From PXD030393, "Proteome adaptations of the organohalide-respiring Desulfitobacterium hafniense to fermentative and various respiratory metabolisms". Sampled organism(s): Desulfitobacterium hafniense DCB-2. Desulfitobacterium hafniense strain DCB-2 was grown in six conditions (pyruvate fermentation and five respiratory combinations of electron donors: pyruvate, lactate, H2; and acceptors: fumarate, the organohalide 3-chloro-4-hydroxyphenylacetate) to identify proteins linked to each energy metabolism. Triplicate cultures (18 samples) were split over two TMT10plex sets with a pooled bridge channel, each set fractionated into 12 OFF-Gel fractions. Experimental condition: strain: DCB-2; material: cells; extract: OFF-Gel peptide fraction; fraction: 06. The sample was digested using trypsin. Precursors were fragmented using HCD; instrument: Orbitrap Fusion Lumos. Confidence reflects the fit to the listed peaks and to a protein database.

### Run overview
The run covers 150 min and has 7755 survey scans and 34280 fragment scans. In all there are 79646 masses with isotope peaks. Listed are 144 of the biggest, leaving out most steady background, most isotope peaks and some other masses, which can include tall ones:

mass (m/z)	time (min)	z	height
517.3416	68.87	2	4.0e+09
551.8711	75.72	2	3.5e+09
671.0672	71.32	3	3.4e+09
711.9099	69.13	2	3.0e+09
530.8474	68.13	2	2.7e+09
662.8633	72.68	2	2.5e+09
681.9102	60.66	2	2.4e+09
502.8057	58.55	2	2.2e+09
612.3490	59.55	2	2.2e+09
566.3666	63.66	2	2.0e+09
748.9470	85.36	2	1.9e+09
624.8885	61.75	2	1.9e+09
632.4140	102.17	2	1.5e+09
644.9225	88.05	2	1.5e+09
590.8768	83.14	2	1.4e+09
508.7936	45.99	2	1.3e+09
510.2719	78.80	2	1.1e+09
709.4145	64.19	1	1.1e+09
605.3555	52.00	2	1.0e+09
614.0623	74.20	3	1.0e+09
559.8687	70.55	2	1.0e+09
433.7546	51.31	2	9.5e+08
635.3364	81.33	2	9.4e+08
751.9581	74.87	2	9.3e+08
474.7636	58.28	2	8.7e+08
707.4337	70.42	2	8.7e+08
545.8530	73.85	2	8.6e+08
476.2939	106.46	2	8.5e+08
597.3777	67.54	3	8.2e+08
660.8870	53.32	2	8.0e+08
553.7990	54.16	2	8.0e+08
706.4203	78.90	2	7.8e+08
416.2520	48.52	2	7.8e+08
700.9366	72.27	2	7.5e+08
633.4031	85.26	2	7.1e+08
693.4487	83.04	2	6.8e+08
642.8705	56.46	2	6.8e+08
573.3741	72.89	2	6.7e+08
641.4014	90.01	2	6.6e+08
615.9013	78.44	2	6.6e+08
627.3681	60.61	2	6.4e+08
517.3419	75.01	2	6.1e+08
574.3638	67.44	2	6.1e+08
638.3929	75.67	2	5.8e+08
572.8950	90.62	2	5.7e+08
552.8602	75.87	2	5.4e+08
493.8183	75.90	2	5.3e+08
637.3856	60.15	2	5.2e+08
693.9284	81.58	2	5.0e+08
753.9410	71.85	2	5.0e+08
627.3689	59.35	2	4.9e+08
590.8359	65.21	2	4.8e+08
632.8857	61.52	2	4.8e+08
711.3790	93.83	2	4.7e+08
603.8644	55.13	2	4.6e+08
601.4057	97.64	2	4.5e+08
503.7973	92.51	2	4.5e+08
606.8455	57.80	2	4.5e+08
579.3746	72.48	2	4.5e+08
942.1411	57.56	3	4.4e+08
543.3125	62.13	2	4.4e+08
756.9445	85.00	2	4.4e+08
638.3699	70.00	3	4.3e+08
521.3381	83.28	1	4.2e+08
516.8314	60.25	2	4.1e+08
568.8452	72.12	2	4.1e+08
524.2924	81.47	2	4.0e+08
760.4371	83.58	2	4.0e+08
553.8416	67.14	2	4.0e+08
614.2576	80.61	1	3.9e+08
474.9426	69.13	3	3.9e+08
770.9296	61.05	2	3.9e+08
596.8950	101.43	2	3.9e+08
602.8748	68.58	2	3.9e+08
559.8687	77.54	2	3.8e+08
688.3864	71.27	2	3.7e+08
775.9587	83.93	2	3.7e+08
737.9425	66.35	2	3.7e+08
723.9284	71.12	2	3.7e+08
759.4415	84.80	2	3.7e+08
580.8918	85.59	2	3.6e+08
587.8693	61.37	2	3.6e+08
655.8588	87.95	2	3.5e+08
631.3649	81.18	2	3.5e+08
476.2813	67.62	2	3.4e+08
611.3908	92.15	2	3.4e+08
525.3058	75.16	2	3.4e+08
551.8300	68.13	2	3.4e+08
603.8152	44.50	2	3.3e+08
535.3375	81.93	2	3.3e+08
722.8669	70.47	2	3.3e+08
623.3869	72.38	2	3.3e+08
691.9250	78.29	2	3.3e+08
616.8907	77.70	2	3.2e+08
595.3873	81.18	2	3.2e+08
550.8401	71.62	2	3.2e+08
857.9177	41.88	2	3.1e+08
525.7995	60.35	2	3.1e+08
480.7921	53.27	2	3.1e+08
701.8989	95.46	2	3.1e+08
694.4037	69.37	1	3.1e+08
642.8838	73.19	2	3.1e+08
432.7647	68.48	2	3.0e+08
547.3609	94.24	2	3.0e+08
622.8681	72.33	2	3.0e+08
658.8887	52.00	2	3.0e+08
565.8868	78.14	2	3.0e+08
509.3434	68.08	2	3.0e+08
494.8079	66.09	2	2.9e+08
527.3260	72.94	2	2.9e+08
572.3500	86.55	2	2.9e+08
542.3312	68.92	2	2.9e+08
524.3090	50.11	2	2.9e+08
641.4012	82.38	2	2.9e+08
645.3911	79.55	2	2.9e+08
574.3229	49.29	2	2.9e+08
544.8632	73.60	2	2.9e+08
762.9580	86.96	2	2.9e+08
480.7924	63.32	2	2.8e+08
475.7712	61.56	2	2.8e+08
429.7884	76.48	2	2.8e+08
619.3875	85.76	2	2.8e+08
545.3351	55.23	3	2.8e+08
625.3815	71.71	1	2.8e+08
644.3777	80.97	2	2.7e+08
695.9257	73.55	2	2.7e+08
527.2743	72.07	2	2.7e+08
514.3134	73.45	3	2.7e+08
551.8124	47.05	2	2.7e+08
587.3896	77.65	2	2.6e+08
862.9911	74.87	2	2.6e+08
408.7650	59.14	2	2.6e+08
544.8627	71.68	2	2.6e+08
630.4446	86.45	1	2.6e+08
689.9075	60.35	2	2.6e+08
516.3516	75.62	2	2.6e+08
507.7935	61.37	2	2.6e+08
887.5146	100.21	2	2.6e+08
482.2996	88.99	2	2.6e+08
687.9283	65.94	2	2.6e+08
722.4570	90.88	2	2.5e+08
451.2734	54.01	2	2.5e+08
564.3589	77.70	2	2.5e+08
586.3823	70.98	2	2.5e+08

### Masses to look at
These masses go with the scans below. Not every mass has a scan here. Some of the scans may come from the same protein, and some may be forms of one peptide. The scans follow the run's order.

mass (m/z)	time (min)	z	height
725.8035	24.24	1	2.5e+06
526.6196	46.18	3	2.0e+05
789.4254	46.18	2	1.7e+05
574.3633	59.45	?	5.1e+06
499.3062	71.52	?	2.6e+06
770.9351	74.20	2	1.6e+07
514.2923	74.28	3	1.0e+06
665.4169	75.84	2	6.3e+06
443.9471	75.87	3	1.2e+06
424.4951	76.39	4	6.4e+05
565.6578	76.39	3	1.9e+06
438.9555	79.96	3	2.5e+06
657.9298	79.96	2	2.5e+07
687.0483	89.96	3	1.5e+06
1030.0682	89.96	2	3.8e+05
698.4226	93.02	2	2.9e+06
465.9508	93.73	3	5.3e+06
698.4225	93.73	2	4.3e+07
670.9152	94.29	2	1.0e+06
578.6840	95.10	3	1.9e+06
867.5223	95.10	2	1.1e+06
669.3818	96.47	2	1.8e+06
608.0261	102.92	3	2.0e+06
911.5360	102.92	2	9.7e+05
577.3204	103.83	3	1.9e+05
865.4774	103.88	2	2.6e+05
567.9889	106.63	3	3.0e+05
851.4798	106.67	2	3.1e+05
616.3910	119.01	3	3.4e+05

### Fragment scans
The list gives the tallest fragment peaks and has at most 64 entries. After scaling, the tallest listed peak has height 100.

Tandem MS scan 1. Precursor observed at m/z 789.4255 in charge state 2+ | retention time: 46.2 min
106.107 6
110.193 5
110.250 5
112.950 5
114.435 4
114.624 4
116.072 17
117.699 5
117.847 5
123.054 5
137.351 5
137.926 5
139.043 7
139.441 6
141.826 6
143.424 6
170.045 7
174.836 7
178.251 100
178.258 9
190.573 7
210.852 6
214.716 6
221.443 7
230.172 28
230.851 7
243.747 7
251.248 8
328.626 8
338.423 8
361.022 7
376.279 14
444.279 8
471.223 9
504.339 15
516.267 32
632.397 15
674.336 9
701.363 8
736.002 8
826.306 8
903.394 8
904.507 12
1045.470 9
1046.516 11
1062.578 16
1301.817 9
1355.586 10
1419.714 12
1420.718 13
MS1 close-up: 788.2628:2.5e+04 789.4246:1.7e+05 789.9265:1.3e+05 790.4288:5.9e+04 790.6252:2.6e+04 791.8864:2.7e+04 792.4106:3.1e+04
Ion assignments:
y1 +K(+229.16) 376.279
y3 +GA 504.339
y5 +GA 632.397
y9 904.507
y11 +GT 1062.578
b3 +(+229.16)-GND 516.267
b5 +GT 674.336
intact tag 230.172
Shortlist:
1. (+229.16)-GNDGTGSGAGAGAK(+229.16), probability 0.90
From: Sporulation protein YtfJ (Dhaf_0908, B8FY84)

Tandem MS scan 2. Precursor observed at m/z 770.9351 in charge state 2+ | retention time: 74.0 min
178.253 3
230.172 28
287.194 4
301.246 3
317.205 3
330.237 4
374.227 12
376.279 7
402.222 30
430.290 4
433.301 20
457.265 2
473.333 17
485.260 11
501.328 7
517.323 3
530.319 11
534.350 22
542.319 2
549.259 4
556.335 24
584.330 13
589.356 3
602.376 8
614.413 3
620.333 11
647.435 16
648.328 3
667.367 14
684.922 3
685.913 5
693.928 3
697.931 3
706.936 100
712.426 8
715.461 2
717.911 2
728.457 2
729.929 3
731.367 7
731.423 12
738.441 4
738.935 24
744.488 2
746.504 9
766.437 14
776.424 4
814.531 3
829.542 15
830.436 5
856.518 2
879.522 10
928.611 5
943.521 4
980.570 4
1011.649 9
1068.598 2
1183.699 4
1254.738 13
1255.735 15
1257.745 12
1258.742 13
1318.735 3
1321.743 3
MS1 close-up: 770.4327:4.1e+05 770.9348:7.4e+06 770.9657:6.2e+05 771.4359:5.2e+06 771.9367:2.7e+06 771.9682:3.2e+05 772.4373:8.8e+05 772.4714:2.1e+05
Ion assignments:
y1 +K(+229.16) 376.279
y2 +G 433.301
y3 +T 534.350
y4 +I 647.435
y5 +V 746.504
b1 +(+229.16)-G 287.194
b2 +D 402.222
b3 +M(+15.99) 549.259
b4 +V 648.328
y3-NH3 517.323
y6-CH4SO 829.542
y7-CH4SO 928.611
b3-CH4SO 485.260
b4-CH4SO 584.330
b5-CH4SO 731.367
b6-CH4SO 830.436
b7-CH4SO 943.521
a2 374.227
a4 620.333
precursor-CH4SO++ 738.935
intact tag 230.172
Shortlist:
1. (+229.16)-GDM(+15.99)VM(+15.99)VITGK(+229.16), probability 0.99
From: Large ribosomal subunit protein uL24 (rplX, Q250M1)
Likely interfering peptide: (+229.16)-SIAINQPDPK(+229.16)/2 at m/z 770.97, with b2 430.290, y2 473.333, b3 501.328, b4 614.413, b5 728.457, b6 856.518, b8 1068.598

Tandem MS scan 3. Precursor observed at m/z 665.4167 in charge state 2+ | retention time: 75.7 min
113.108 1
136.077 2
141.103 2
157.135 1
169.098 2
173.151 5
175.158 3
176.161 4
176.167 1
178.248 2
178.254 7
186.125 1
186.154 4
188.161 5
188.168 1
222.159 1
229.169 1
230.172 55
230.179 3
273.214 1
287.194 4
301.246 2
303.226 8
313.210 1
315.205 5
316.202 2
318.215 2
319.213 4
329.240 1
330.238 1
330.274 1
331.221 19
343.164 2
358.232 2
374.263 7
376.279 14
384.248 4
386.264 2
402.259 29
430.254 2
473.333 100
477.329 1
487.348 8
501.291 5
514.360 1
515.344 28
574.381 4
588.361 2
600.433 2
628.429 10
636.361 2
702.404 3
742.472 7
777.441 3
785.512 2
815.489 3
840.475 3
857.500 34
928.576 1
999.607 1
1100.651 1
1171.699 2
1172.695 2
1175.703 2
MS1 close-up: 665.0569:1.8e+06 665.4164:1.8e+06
Ion assignments:
y1 +K(+229.16) 376.279
y2 +P 473.333
y3 +D 588.361
y4 +N 702.404
y5 +L 815.489
y6 +L 928.576
y7 +A 999.607
b1 +(+229.16)-T 331.221
b2 +A 402.259
b3 +L 515.344
b4 +L 628.429
b5 +N 742.472
b6 +D 857.500
b2-H2O 384.248
b6-NH3 840.475
a1 303.226
a2 374.263
a3 487.348
a4 600.433
int. LND 343.164
intact tag 230.172
Shortlist:
1. (+229.16)-TALLNDPK(+229.16), probability 0.99
From: isochorismate synthase (Dhaf_0469, B8FTY7)

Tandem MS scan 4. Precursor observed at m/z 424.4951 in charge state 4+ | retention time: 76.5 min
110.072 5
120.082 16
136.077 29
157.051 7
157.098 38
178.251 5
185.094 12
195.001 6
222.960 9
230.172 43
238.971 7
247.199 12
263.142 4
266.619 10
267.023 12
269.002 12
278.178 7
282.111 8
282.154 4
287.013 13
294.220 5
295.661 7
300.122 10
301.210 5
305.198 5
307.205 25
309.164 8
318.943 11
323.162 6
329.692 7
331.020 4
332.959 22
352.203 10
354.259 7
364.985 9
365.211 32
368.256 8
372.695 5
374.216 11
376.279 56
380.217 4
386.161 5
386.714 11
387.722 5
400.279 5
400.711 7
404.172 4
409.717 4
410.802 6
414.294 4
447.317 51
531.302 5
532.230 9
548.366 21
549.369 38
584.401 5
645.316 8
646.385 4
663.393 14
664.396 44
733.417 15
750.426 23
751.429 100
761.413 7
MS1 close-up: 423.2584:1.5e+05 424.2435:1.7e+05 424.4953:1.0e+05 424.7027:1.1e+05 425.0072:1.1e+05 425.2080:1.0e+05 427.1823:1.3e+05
Ion assignments:
y1 +K(+229.16) 376.279
y2 +A 447.317
b3 +HEH 404.172
b4 +Q 532.230
b4++ 266.619
b5 +I 645.316
b5++ 323.162
b6++ +V 372.695
b3-H2O 386.161
immonium H 110.072
immonium Y 136.077
intact tag 230.172
Shortlist:
1. HEHQIVLDYIAK(+229.16), probability 0.99
From: isochorismate synthase (Dhaf_0469, B8FTY7)

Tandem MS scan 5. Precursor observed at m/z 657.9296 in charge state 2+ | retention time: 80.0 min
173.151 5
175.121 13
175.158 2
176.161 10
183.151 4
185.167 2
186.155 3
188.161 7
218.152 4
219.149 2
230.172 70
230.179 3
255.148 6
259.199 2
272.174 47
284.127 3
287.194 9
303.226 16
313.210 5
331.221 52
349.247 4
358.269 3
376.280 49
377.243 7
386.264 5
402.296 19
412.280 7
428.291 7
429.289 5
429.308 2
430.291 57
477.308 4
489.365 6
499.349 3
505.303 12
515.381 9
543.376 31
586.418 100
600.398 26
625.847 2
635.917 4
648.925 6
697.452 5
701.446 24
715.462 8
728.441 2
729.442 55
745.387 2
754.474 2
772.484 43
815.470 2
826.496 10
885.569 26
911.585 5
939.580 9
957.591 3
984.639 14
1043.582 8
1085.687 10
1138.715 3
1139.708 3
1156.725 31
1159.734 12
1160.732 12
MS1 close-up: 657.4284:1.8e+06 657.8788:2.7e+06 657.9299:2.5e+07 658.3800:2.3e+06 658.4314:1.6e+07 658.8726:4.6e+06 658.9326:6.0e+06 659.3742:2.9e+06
Ion assignments:
y1 +K(+229.16) 376.280
y2 +I 489.365
y3 +P 586.418
y4 +E 715.462
y5 +G 772.484
y6 +I 885.569
y7 +V 984.639
b1 +(+229.16)-T 331.221
b2 +V 430.291
b3 +I 543.376
b4 +G 600.398
b5 +E 729.442
b6 +P 826.496
b7 +I 939.580
y1-H2O 358.269
y4-H2O 697.452
y5-H2O 754.474
b2-H2O 412.280
a1 303.226
a2 402.296
a3 515.381
a5 701.446
a7 911.585
precursor-H2O++ 648.925
int. GEP 284.127
intact tag 230.172
Shortlist:
1. (+229.16)-TVIGEPIK(+229.16), probability 0.99
From: Sporulation protein YtfJ (Dhaf_0908, B8FY84)

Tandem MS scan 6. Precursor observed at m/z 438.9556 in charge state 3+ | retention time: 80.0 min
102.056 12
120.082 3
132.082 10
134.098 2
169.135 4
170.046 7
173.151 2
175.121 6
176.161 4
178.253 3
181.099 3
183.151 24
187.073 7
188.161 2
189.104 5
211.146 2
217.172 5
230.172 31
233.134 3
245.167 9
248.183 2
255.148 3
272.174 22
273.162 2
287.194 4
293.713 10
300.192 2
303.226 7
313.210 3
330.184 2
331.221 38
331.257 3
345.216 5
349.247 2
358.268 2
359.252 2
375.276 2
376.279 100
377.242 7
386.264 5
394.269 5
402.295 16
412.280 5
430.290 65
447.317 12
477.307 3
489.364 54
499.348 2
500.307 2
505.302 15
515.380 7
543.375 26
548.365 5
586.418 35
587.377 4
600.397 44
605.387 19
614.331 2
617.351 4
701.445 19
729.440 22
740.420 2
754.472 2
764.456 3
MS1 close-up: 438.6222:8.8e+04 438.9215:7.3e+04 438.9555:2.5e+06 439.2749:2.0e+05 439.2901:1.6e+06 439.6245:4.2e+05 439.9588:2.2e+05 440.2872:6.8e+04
The same neutral mass as scan 5, at another charge and at about the same time. The peaks in common include that scan's b1, b2, b3, b4, b5, y1, y2 and y3.
Ion assignments:
y1 +K(+229.16) 376.279
y2 +I 489.364
y3 +P 586.418
y3++ 293.713
b1 +(+229.16)-T 331.221
b2 +V 430.290
b3 +I 543.375
b4 +G 600.397
b5 +E 729.440
y1-H2O 358.268
y1-NH3 359.252
y5-H2O 754.472
b2-H2O 412.280
a1 303.226
a2 402.295
a3 515.380
a5 701.445
int. PI-CO 183.151
int. GE 187.073
int. PI 211.146
immonium E 102.056
intact tag 230.172
Shortlist:
1. (+229.16)-TVIGEPIK(+229.16), probability 0.99
From: Sporulation protein YtfJ (Dhaf_0908, B8FY84)

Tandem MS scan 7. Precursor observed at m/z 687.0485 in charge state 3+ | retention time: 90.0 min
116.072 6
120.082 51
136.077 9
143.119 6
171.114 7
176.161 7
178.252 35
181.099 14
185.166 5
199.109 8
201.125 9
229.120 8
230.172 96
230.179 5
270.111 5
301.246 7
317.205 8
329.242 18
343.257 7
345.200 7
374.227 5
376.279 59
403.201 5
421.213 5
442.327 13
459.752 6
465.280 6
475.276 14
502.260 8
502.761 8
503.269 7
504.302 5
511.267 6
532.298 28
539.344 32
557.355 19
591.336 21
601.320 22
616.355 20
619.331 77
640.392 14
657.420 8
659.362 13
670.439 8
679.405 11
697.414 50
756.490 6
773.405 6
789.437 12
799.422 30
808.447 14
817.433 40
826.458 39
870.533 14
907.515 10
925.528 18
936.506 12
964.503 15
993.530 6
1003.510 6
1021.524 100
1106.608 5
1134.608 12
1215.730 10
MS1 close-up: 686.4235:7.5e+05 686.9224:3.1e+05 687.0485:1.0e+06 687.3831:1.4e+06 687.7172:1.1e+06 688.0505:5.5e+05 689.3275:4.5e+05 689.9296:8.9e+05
Ion assignments:
y1 +K(+229.16) 376.279
y2 +Y 539.344
y3 +T 640.392
y4 +G 697.414
y5 +E 826.458
y6 +V 925.528
b2 +(+229.16)-GS 374.227
b3 +T 475.276
b4 +G 532.298
b5 +S 619.331
b7 +PT 817.433
b8 +F 964.503
b9 +G 1021.524
b10 +I 1134.608
y4-H2O 679.405
y5-H2O 808.447
y6-H2O 907.515
b5-H2O 601.320
b7-H2O 799.422
b9-H2O 1003.510
a4 504.302
a5 591.336
a7 789.437
a8 936.506
a9 993.530
a10 1106.608
int. GI-CO 143.119
int. GI 171.114
int. PT-H2O 181.099
int. PT 199.109
int. VE-CO 201.125
int. VE 229.120
int. PTFG 403.201
immonium F 120.082
immonium Y 136.077
intact tag 230.172
Shortlist:
1. (+229.16)-GSTGSPTFGIVEGTYK(+229.16), probability 0.99
From: Cell shape-determining protein MreC (Dhaf_4350, B8FVF3)

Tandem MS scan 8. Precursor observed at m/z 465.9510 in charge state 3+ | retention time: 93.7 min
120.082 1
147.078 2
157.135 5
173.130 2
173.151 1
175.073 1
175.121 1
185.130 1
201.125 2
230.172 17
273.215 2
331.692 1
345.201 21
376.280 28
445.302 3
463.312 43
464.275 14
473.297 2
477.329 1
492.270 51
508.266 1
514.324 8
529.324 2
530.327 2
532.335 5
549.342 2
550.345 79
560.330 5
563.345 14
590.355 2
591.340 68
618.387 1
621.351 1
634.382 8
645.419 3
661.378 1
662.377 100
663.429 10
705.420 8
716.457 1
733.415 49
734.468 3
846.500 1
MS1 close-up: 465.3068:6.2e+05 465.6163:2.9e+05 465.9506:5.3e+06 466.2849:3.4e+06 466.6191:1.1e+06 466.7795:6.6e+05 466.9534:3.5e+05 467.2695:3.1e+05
Ion assignments:
y1 +K(+229.16) 376.280
y2 +S 463.312
y3 +S 550.345
y4 +L 663.429
y5 +A 734.468
b1 +(+229.16)-D 345.201
b2 +F 492.270
b3 +V 591.340
b4 +A 662.377
b5 +A 733.415
b6 +L 846.500
y2-H2O 445.302
y3-H2O 532.335
y4-H2O 645.419
y5-H2O 716.457
a2 464.275
a3 563.345
a4 634.382
a5 705.420
int. SS-CO 147.078
int. AL-CO 157.135
int. LS-CO 173.130
int. SS 175.073
int. AL 185.130
int. LS 201.125
immonium F 120.082
intact tag 230.172
Shortlist:
1. (+229.16)-DFVAALSSK(+229.16), probability 0.99
From: Formiminotransferase-cyclodeaminase (Dhaf_0556, B8FUX7)

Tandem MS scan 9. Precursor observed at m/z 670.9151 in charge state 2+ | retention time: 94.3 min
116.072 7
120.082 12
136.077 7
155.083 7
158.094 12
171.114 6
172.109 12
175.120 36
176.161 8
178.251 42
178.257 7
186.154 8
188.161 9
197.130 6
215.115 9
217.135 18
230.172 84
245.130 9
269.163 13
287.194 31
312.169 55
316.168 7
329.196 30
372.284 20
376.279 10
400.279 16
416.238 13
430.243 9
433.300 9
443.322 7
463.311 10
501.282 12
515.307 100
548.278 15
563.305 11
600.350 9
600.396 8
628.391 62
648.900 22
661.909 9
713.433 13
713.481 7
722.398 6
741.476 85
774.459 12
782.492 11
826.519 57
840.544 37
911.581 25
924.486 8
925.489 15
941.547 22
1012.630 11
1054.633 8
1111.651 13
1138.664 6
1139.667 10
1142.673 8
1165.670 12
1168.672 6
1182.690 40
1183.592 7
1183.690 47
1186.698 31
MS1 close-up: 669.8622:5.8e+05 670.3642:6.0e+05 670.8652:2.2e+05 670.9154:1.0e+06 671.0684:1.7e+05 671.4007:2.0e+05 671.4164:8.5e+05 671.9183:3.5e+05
Ion assignments:
y1 +R 175.120
y3 +PG 329.196
y4 +T 430.243
y5 +A 501.282
y6 +V 600.350
y7 +L 713.433
y8 +I 826.519
y9 +D 941.547
y10 +I 1054.633
b1 +(+229.16)-G 287.194
b2 +I 400.279
b3 +D 515.307
b4 +I 628.391
b5 +L 741.476
b6 +V 840.544
b7 +A 911.581
b8 +T 1012.630
y1-NH3 158.094
y2-NH3 215.115
y3-NH3 312.169
a2 372.284
a4 600.396
a5 713.481
precursor-H2O++ 661.909
int. PG 155.083
int. VA 171.114
intact tag 230.172
Shortlist:
1. (+229.16)-GIDILVATPGR, probability 0.99
From: DEAD/DEAH box helicase domain protein (Dhaf_1595, B8FPB9)

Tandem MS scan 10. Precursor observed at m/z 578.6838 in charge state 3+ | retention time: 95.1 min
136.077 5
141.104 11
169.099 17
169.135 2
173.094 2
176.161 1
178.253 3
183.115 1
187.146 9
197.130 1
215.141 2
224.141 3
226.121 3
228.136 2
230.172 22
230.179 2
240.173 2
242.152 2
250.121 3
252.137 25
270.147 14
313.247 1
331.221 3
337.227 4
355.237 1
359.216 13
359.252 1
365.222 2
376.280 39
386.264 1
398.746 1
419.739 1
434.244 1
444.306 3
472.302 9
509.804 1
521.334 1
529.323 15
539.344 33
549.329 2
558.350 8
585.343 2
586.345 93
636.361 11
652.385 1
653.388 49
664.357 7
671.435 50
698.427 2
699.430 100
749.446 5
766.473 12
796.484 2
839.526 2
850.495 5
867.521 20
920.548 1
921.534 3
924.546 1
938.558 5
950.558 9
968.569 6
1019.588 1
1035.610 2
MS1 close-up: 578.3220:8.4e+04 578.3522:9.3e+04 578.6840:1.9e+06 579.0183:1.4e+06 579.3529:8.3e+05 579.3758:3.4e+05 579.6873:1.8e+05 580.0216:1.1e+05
Ion assignments:
y1 +K(+229.16) 376.280
y2 +Y 539.344
y3 +N 653.388
y4 +L 766.473
y6 +AT 938.558
y7 +P 1035.610
b1 +(+229.16)-E 359.216
b2 +L 472.302
b3 +G 529.323
b4 +G 586.345
b5 +I 699.430
b6 +P 796.484
b7 +A 867.521
b8 +T 968.569
y1-NH3 359.252
y2-H2O 521.334
y3-NH3 636.361
y4-NH3 749.446
y5-NH3 850.495
y6-H2O 920.548
y6-NH3 921.534
b8-H2O 950.558
a1 331.221
a2 444.306
a4 558.350
a5 671.435
a7 839.526
int. PA-CO 141.104
int. PA 169.099
int. AT 173.094
int. TL-CO 187.146
int. TL-H2O 197.130
int. TL 215.141
int. LN 228.136
int. PAT-H2O 252.137
int. PAT 270.147
immonium Y 136.077
intact tag 230.172
Shortlist:
1. (+229.16)-ELGGIPATLNYK(+229.16), probability 0.99
From: Methionine aminopeptidase (map, B8FQ36)

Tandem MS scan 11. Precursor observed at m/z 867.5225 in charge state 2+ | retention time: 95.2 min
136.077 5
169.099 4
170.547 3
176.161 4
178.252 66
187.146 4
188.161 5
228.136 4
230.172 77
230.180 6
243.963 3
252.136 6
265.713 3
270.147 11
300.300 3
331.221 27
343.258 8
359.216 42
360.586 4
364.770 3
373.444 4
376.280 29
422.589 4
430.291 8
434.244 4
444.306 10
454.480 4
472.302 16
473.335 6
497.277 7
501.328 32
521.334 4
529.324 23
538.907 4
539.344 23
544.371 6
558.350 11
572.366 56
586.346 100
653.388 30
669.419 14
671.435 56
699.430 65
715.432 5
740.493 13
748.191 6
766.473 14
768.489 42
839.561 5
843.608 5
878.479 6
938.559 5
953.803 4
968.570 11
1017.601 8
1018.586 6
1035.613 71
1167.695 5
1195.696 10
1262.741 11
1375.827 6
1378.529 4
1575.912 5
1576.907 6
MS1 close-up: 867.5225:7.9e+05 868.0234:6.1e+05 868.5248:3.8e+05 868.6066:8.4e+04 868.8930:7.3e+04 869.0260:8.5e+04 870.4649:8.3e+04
Same neutral mass as scan 10, in a different charge state and at about the same time. The peaks in common include scan 10's b5, b8, y1, y2, y3, y4, y6 and y7.
Ion assignments:
y1 +K(+229.16) 376.280
y2 +Y 539.344
y3 +N 653.388
y4 +L 766.473
y6 +AT 938.559
y7 +P 1035.613
y10 +GGI 1262.741
y11 +L 1375.827
b1 +(+229.16)-E 359.216
b2 +L 472.302
b3 +G 529.324
b4 +G 586.346
b5 +I 699.430
b8 +PAT 968.570
b10 +LN 1195.696
y2-H2O 521.334
y7-H2O 1017.601
y7-NH3 1018.586
a1 331.221
a2 444.306
a3 501.328
a4 558.350
a5 671.435
int. PA 169.099
int. LN 228.136
int. PAT-H2O 252.136
int. PAT 270.147
int. PATLN 497.277
immonium Y 136.077
intact tag 230.172
Shortlist:
1. (+229.16)-ELGGIPATLNYK(+229.16), probability 0.99
From: Methionine aminopeptidase (map, B8FQ36)

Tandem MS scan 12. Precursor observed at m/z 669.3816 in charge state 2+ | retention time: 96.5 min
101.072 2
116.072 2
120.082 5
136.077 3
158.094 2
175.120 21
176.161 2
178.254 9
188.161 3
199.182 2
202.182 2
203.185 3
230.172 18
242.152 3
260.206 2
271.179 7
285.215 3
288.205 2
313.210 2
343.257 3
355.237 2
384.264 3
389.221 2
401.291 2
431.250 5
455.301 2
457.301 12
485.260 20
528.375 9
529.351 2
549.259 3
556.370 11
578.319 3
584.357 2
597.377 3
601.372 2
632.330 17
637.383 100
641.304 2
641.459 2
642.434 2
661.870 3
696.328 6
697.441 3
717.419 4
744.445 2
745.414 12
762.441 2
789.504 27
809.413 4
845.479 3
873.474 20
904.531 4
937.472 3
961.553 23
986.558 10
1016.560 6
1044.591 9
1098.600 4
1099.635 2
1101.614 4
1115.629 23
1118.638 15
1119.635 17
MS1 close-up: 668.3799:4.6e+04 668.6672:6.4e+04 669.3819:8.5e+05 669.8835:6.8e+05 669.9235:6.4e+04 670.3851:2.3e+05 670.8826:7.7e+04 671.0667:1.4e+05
Ion assignments:
y1 +R 175.120
y2 +I 288.205
y3 +L 401.291
y4 +Q 529.351
y5 +I 642.434
y6 +F 789.504
y7 +D 904.531
y8 +G 961.553
b3 +(+229.16)-M(+15.99)GD 549.259
b4 +F 696.328
b5 +I 809.413
b6 +Q 937.472
y1-NH3 158.094
y2-NH3 271.179
y3-NH3 384.264
y5-NH3++ 313.210
b3-CH4SO 485.260
b4-CH4SO 632.330
b5-CH4SO 745.414
b6-CH4SO 873.474
b7-CH4SO 986.558
precursor-CH4SO++ 637.383
int. IQL 355.237
int. FIQ 389.221
immonium Q 101.072
immonium F 120.082
intact tag 230.172
Shortlist:
1. (+229.16)-M(+15.99)GDFIQLIR, probability 0.99
From: Transcriptional regulator, TetR family (Dhaf_4533, B8FWN6)

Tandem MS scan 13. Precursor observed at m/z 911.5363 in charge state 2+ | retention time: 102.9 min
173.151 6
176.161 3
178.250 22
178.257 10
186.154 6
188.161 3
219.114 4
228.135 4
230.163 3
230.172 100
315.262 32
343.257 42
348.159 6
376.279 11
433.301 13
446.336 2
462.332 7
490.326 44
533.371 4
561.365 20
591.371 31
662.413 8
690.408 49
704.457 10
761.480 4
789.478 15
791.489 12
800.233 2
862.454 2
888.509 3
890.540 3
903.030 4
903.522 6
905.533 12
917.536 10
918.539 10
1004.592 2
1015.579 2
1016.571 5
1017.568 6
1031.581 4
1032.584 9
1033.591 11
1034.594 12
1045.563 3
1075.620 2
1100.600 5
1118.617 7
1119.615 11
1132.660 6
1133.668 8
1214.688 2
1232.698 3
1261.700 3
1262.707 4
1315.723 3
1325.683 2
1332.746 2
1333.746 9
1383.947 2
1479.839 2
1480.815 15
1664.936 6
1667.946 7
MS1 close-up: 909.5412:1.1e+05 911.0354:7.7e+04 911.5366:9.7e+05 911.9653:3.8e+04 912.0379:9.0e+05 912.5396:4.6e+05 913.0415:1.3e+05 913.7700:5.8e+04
Ion assignments:
y1 +K(+229.16) 376.279
y2 +G 433.301
y4 +TG 591.371
y5 +I 704.457
y6 +S 791.489
y7 +N 905.533
y8 +Q 1033.591
y9 +V 1132.660
y10 +E 1261.700
b1 +(+229.16)-I 343.257
b2 +F 490.326
b3 +A 561.365
b4 +E 690.408
b5 +V 789.478
b6 +Q 917.536
b7 +N 1031.581
b8 +S 1118.617
b10 +IT 1332.746
y7-NH3 888.509
y8-H2O 1015.579
y8-NH3 1016.571
b8-H2O 1100.600
b10-NH3 1315.723
a1 315.262
a2 462.332
a3 533.371
a4 662.413
a5 761.480
precursor-NH3++ 903.030
int. FA 219.114
int. VQ 228.135
int. FAE 348.159
intact tag 230.172
b6 M+1 918.539
y8-NH3 M+1 1017.568
y8 M+1 1034.594
y10 M+1 1262.707
Shortlist:
1. (+229.16)-IFAEVQNSITGGK(+229.16), probability 0.99
From: Formiminotransferase-cyclodeaminase (Dhaf_0556, B8FUX7)

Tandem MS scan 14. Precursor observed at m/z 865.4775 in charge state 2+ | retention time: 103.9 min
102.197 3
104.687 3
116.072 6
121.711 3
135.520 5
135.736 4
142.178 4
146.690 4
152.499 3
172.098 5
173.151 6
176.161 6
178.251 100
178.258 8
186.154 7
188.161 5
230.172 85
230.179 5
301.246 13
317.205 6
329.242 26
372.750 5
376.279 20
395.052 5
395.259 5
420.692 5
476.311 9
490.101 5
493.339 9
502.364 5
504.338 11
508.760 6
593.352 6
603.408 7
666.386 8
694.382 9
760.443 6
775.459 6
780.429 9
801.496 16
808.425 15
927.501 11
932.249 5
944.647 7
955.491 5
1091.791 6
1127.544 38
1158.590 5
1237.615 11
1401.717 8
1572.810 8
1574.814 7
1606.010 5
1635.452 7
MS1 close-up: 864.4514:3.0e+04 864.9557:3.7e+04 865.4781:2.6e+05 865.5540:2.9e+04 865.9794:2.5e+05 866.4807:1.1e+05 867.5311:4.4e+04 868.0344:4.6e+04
Ion assignments:
y1 +K(+229.16) 376.279
y2 +Q 504.338
y3 +V 603.408
y5 +GD 775.459
y9 1401.717
b1 +(+229.16)-V 329.242
b2 +F 476.311
b3 +W(+31.99) 694.382
b4 +N 808.425
b5 +F 955.491
b7 +GD 1127.544
y8-NH3 1237.615
a1 301.246
a3 666.386
a4 780.429
a5 927.501
intact tag 230.172
Shortlist:
1. (+229.16)-VFW(+31.99)NFGDVQK(+229.16), probability 0.90
From: Cell shape-determining protein MreC (Dhaf_4350, B8FVF3)

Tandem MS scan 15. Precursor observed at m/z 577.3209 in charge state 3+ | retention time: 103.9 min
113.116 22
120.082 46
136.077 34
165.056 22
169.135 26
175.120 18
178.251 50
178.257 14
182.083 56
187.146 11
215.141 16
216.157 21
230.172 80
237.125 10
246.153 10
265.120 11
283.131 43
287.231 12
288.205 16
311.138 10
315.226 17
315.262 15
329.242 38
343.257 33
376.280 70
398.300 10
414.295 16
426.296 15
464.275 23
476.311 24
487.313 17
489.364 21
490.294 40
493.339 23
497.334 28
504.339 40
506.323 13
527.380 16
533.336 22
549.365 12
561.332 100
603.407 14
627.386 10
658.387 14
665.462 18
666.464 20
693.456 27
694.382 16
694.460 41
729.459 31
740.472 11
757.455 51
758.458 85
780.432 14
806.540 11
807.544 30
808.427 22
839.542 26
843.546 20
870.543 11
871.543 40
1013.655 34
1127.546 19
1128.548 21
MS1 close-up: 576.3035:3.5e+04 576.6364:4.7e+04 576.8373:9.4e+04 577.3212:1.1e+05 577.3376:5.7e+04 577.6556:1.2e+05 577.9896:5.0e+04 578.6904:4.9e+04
The same neutral mass as scan 14, in a different charge state and at about the same time. Recurring here: that scan's b1, b2, b3, b4, b7, y1, y2 and y3.
Ion assignments:
y1 +K(+229.16) 376.280
y2 +Q 504.339
y3 +V 603.407
b1 +(+229.16)-V 329.242
b2 +F 476.311
b3 +W(+31.99) 694.382
b4 +N 808.427
b7 +FGD 1127.546
y2-NH3 487.313
y5-H2O 757.455
a4 780.432
immonium F 120.082
intact tag 230.172
b7 M+1 1128.548
Shortlist:
1. (+229.16)-VFW(+31.99)NFGDVQK(+229.16), probability 0.90
From: Cell shape-determining protein MreC (Dhaf_4350, B8FVF3)

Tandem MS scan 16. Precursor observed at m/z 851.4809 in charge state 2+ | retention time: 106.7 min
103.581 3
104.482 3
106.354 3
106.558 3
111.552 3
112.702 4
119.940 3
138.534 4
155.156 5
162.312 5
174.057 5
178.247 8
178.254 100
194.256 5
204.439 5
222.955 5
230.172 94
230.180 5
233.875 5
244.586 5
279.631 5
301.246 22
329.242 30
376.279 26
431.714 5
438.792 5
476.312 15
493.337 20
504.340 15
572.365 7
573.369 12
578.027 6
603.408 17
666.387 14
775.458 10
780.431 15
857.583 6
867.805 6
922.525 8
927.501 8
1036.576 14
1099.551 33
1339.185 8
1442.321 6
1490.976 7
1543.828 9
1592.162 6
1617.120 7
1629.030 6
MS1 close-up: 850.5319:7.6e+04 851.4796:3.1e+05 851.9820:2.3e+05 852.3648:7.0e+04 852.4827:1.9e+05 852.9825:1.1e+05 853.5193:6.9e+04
Relative to scan 14, the neutral mass is about 27.99 Da lighter. The peaks in common include scan 14's b1, b2, y1, y2, y3 and y5. Moved by the same mass: scan 14's b3 to 666.387, b4 to 780.431, b5 to 927.501, b7 to 1099.551.
Ion assignments:
y1 +K(+229.16) 376.279
y2 +Q 504.340
y3 +V 603.408
y5 +GD 775.458
y6 +F 922.525
y7 +N 1036.576
b1 +(+229.16)-V 329.242
b2 +F 476.312
b3 +W(+3.99) 666.387
b4 +N 780.431
b5 +F 927.501
b7 +GD 1099.551
a1 301.246
intact tag 230.172
Shortlist:
1. (+229.16)-VFW(+3.99)NFGDVQK(+229.16), probability 0.90
From: Cell shape-determining protein MreC (Dhaf_4350, B8FVF3)

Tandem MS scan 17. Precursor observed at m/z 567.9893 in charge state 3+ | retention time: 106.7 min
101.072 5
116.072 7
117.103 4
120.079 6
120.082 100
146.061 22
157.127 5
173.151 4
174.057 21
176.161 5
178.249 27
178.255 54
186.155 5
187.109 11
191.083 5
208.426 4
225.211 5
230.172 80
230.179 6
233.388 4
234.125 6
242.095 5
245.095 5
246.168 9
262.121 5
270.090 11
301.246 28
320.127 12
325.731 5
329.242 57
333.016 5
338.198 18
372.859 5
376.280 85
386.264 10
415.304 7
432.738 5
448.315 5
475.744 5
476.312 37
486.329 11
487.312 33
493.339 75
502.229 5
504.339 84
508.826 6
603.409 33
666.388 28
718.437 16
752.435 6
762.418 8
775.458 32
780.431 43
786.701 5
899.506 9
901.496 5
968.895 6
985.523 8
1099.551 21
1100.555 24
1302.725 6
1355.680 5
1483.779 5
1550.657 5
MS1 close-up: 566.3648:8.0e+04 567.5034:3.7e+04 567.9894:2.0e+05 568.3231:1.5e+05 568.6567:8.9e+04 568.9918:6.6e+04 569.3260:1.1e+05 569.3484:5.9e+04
The same neutral mass as scan 16, in a different charge state and at about the same time. Shared peaks include that scan's b2, b3, b4, b7, y1, y2, y3 and y5.
Ion assignments:
y1 +K(+229.16) 376.280
y2 +Q 504.339
y3 +V 603.409
y4 +D 718.437
y5 +G 775.458
b1 +(+229.16)-V 329.242
b2 +F 476.312
b3 +W(+3.99) 666.388
b4 +N 780.431
b7 +FGD 1099.551
y2-H2O 486.329
y2-NH3 487.312
b4-H2O 762.418
a1 301.246
a2 448.315
a4 752.435
int. NF-CO 234.125
int. NF 262.121
int. FGD 320.127
immonium Q 101.072
immonium F 120.082
intact tag 230.172
b7 M+1 1100.555
Shortlist:
1. (+229.16)-VFW(+3.99)NFGDVQK(+229.16), probability 0.90
From: Cell shape-determining protein MreC (Dhaf_4350, B8FVF3)

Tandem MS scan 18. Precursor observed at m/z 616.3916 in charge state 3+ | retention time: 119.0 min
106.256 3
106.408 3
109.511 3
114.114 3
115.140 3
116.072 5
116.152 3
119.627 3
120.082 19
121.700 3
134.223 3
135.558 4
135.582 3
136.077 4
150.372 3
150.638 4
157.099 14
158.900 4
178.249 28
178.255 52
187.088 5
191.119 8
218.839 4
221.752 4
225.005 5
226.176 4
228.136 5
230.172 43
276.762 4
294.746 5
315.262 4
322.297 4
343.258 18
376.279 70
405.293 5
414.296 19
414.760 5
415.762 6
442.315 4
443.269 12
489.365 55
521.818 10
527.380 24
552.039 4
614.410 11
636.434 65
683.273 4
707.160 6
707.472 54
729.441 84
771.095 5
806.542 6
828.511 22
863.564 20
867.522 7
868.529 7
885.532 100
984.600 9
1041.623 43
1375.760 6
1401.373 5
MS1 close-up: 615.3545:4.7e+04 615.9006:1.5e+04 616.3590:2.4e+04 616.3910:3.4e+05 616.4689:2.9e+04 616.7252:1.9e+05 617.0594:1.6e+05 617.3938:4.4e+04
Ion assignments:
y1 +K(+229.16) 376.279
y2 +L 489.365
y3 +F 636.434
y4 +A 707.472
y5 +V 806.542
y6 +G 863.564
b1 +(+229.16)-I 343.258
b2 +A 414.296
b3 +I 527.380
b4 +S 614.410
b5 +D 729.441
b6 +V 828.511
b7 +G 885.532
b8 +V 984.600
b9 +G 1041.623
b7-H2O 867.522
a1 315.262
int. VG 157.099
int. GVA 228.136
immonium F 120.082
intact tag 230.172
b7-H2O M+1 868.529
Shortlist:
1. (+229.16)-IAISDVGVGVAFLK(+229.16), probability 0.99
From: Formiminotransferase-cyclodeaminase (Dhaf_0556, B8FUX7)

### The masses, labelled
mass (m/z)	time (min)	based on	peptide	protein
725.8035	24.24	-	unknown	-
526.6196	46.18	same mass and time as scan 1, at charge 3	(+229.16)-GNDGTGSGAGAGAK(+229.16)	Sporulation protein YtfJ (B8FY84)
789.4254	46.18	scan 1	(+229.16)-GNDGTGSGAGAGAK(+229.16)	Sporulation protein YtfJ (B8FY84)
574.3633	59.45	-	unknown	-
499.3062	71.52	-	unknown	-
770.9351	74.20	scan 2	(+229.16)-GDM(+15.99)VM(+15.99)VITGK(+229.16)	rplX
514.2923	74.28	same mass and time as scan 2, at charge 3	(+229.16)-GDM(+15.99)VM(+15.99)VITGK(+229.16)	rplX
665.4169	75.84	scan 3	(+229.16)-TALLNDPK(+229.16)	isochorismate synthase (B8FTY7)
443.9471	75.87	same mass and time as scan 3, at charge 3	(+229.16)-TALLNDPK(+229.16)	isochorismate synthase (B8FTY7)
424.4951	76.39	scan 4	HEHQIVLDYIAK(+229.16)	isochorismate synthase (B8FTY7)
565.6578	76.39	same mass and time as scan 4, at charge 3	HEHQIVLDYIAK(+229.16)	isochorismate synthase (B8FTY7)
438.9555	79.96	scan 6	(+229.16)-TVIGEPIK(+229.16)	Sporulation protein YtfJ (B8FY84)
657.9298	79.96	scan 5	(+229.16)-TVIGEPIK(+229.16)	Sporulation protein YtfJ (B8FY84)
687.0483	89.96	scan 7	(+229.16)-GSTGSPTFGIVEGTYK(+229.16)	Cell shape-determining protein MreC (B8FVF3)
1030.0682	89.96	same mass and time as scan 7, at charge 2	(+229.16)-GSTGSPTFGIVEGTYK(+229.16)	Cell shape-determining protein MreC (B8FVF3)
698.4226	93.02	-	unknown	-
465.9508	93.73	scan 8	(+229.16)-DFVAALSSK(+229.16)	Formiminotransferase-cyclodeaminase (B8FUX7)
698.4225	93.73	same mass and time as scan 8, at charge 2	(+229.16)-DFVAALSSK(+229.16)	Formiminotransferase-cyclodeaminase (B8FUX7)
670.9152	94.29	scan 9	(+229.16)-GIDILVATPGR	DEAD/DEAH box helicase domain protein (B8FPB9)
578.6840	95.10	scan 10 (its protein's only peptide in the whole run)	(+229.16)-ELGGIPATLNYK(+229.16)	map (rests on one peptide)
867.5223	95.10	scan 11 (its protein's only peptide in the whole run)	(+229.16)-ELGGIPATLNYK(+229.16)	map (rests on one peptide)
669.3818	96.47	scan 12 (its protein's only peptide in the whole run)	(+229.16)-M(+15.99)GDFIQLIR	Transcriptional regulator, TetR family (B8FWN6) (rests on one peptide)
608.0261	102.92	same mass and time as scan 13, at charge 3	(+229.16)-IFAEVQNSITGGK(+229.16)	Formiminotransferase-cyclodeaminase (B8FUX7)
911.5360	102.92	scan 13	(+229.16)-IFAEVQNSITGGK(+229.16)	Formiminotransferase-cyclodeaminase (B8FUX7)
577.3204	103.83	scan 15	(+229.16)-VFW(+31.99)NFGDVQK(+229.16)	Cell shape-determining protein MreC (B8FVF3)
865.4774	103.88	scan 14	(+229.16)-VFW(+31.99)NFGDVQK(+229.16)	Cell shape-determining protein MreC (B8FVF3)
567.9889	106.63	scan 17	(+229.16)-VFW(+3.99)NFGDVQK(+229.16)	Cell shape-determining protein MreC (B8FVF3)
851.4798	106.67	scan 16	(+229.16)-VFW(+3.99)NFGDVQK(+229.16)	Cell shape-determining protein MreC (B8FVF3)
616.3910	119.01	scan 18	(+229.16)-IAISDVGVGVAFLK(+229.16)	Formiminotransferase-cyclodeaminase (B8FUX7)

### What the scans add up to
- Scans 1, 5 and 6: 2 peptides of Sporulation protein YtfJ (Dhaf_0908, B8FY84). These scans cover residues 24-31 and 59-72 of its 119 residues.
- Scans 3 and 4: 2 peptides of isochorismate synthase (Dhaf_0469, B8FTY7). These scans cover residues 229-236 and 239-250 of its 386 residues.
- Scans 7, 14, 15, 16 and 17: 2 peptides of Cell shape-determining protein MreC (Dhaf_4350, B8FVF3). These scans cover residues 66-75 and 191-206 of its 288 residues.
- Scans 8, 13 and 18: 3 peptides of Formiminotransferase-cyclodeaminase (Dhaf_0556, B8FUX7). These scans cover residues 8-16, 141-154 and 198-210 of its 212 residues.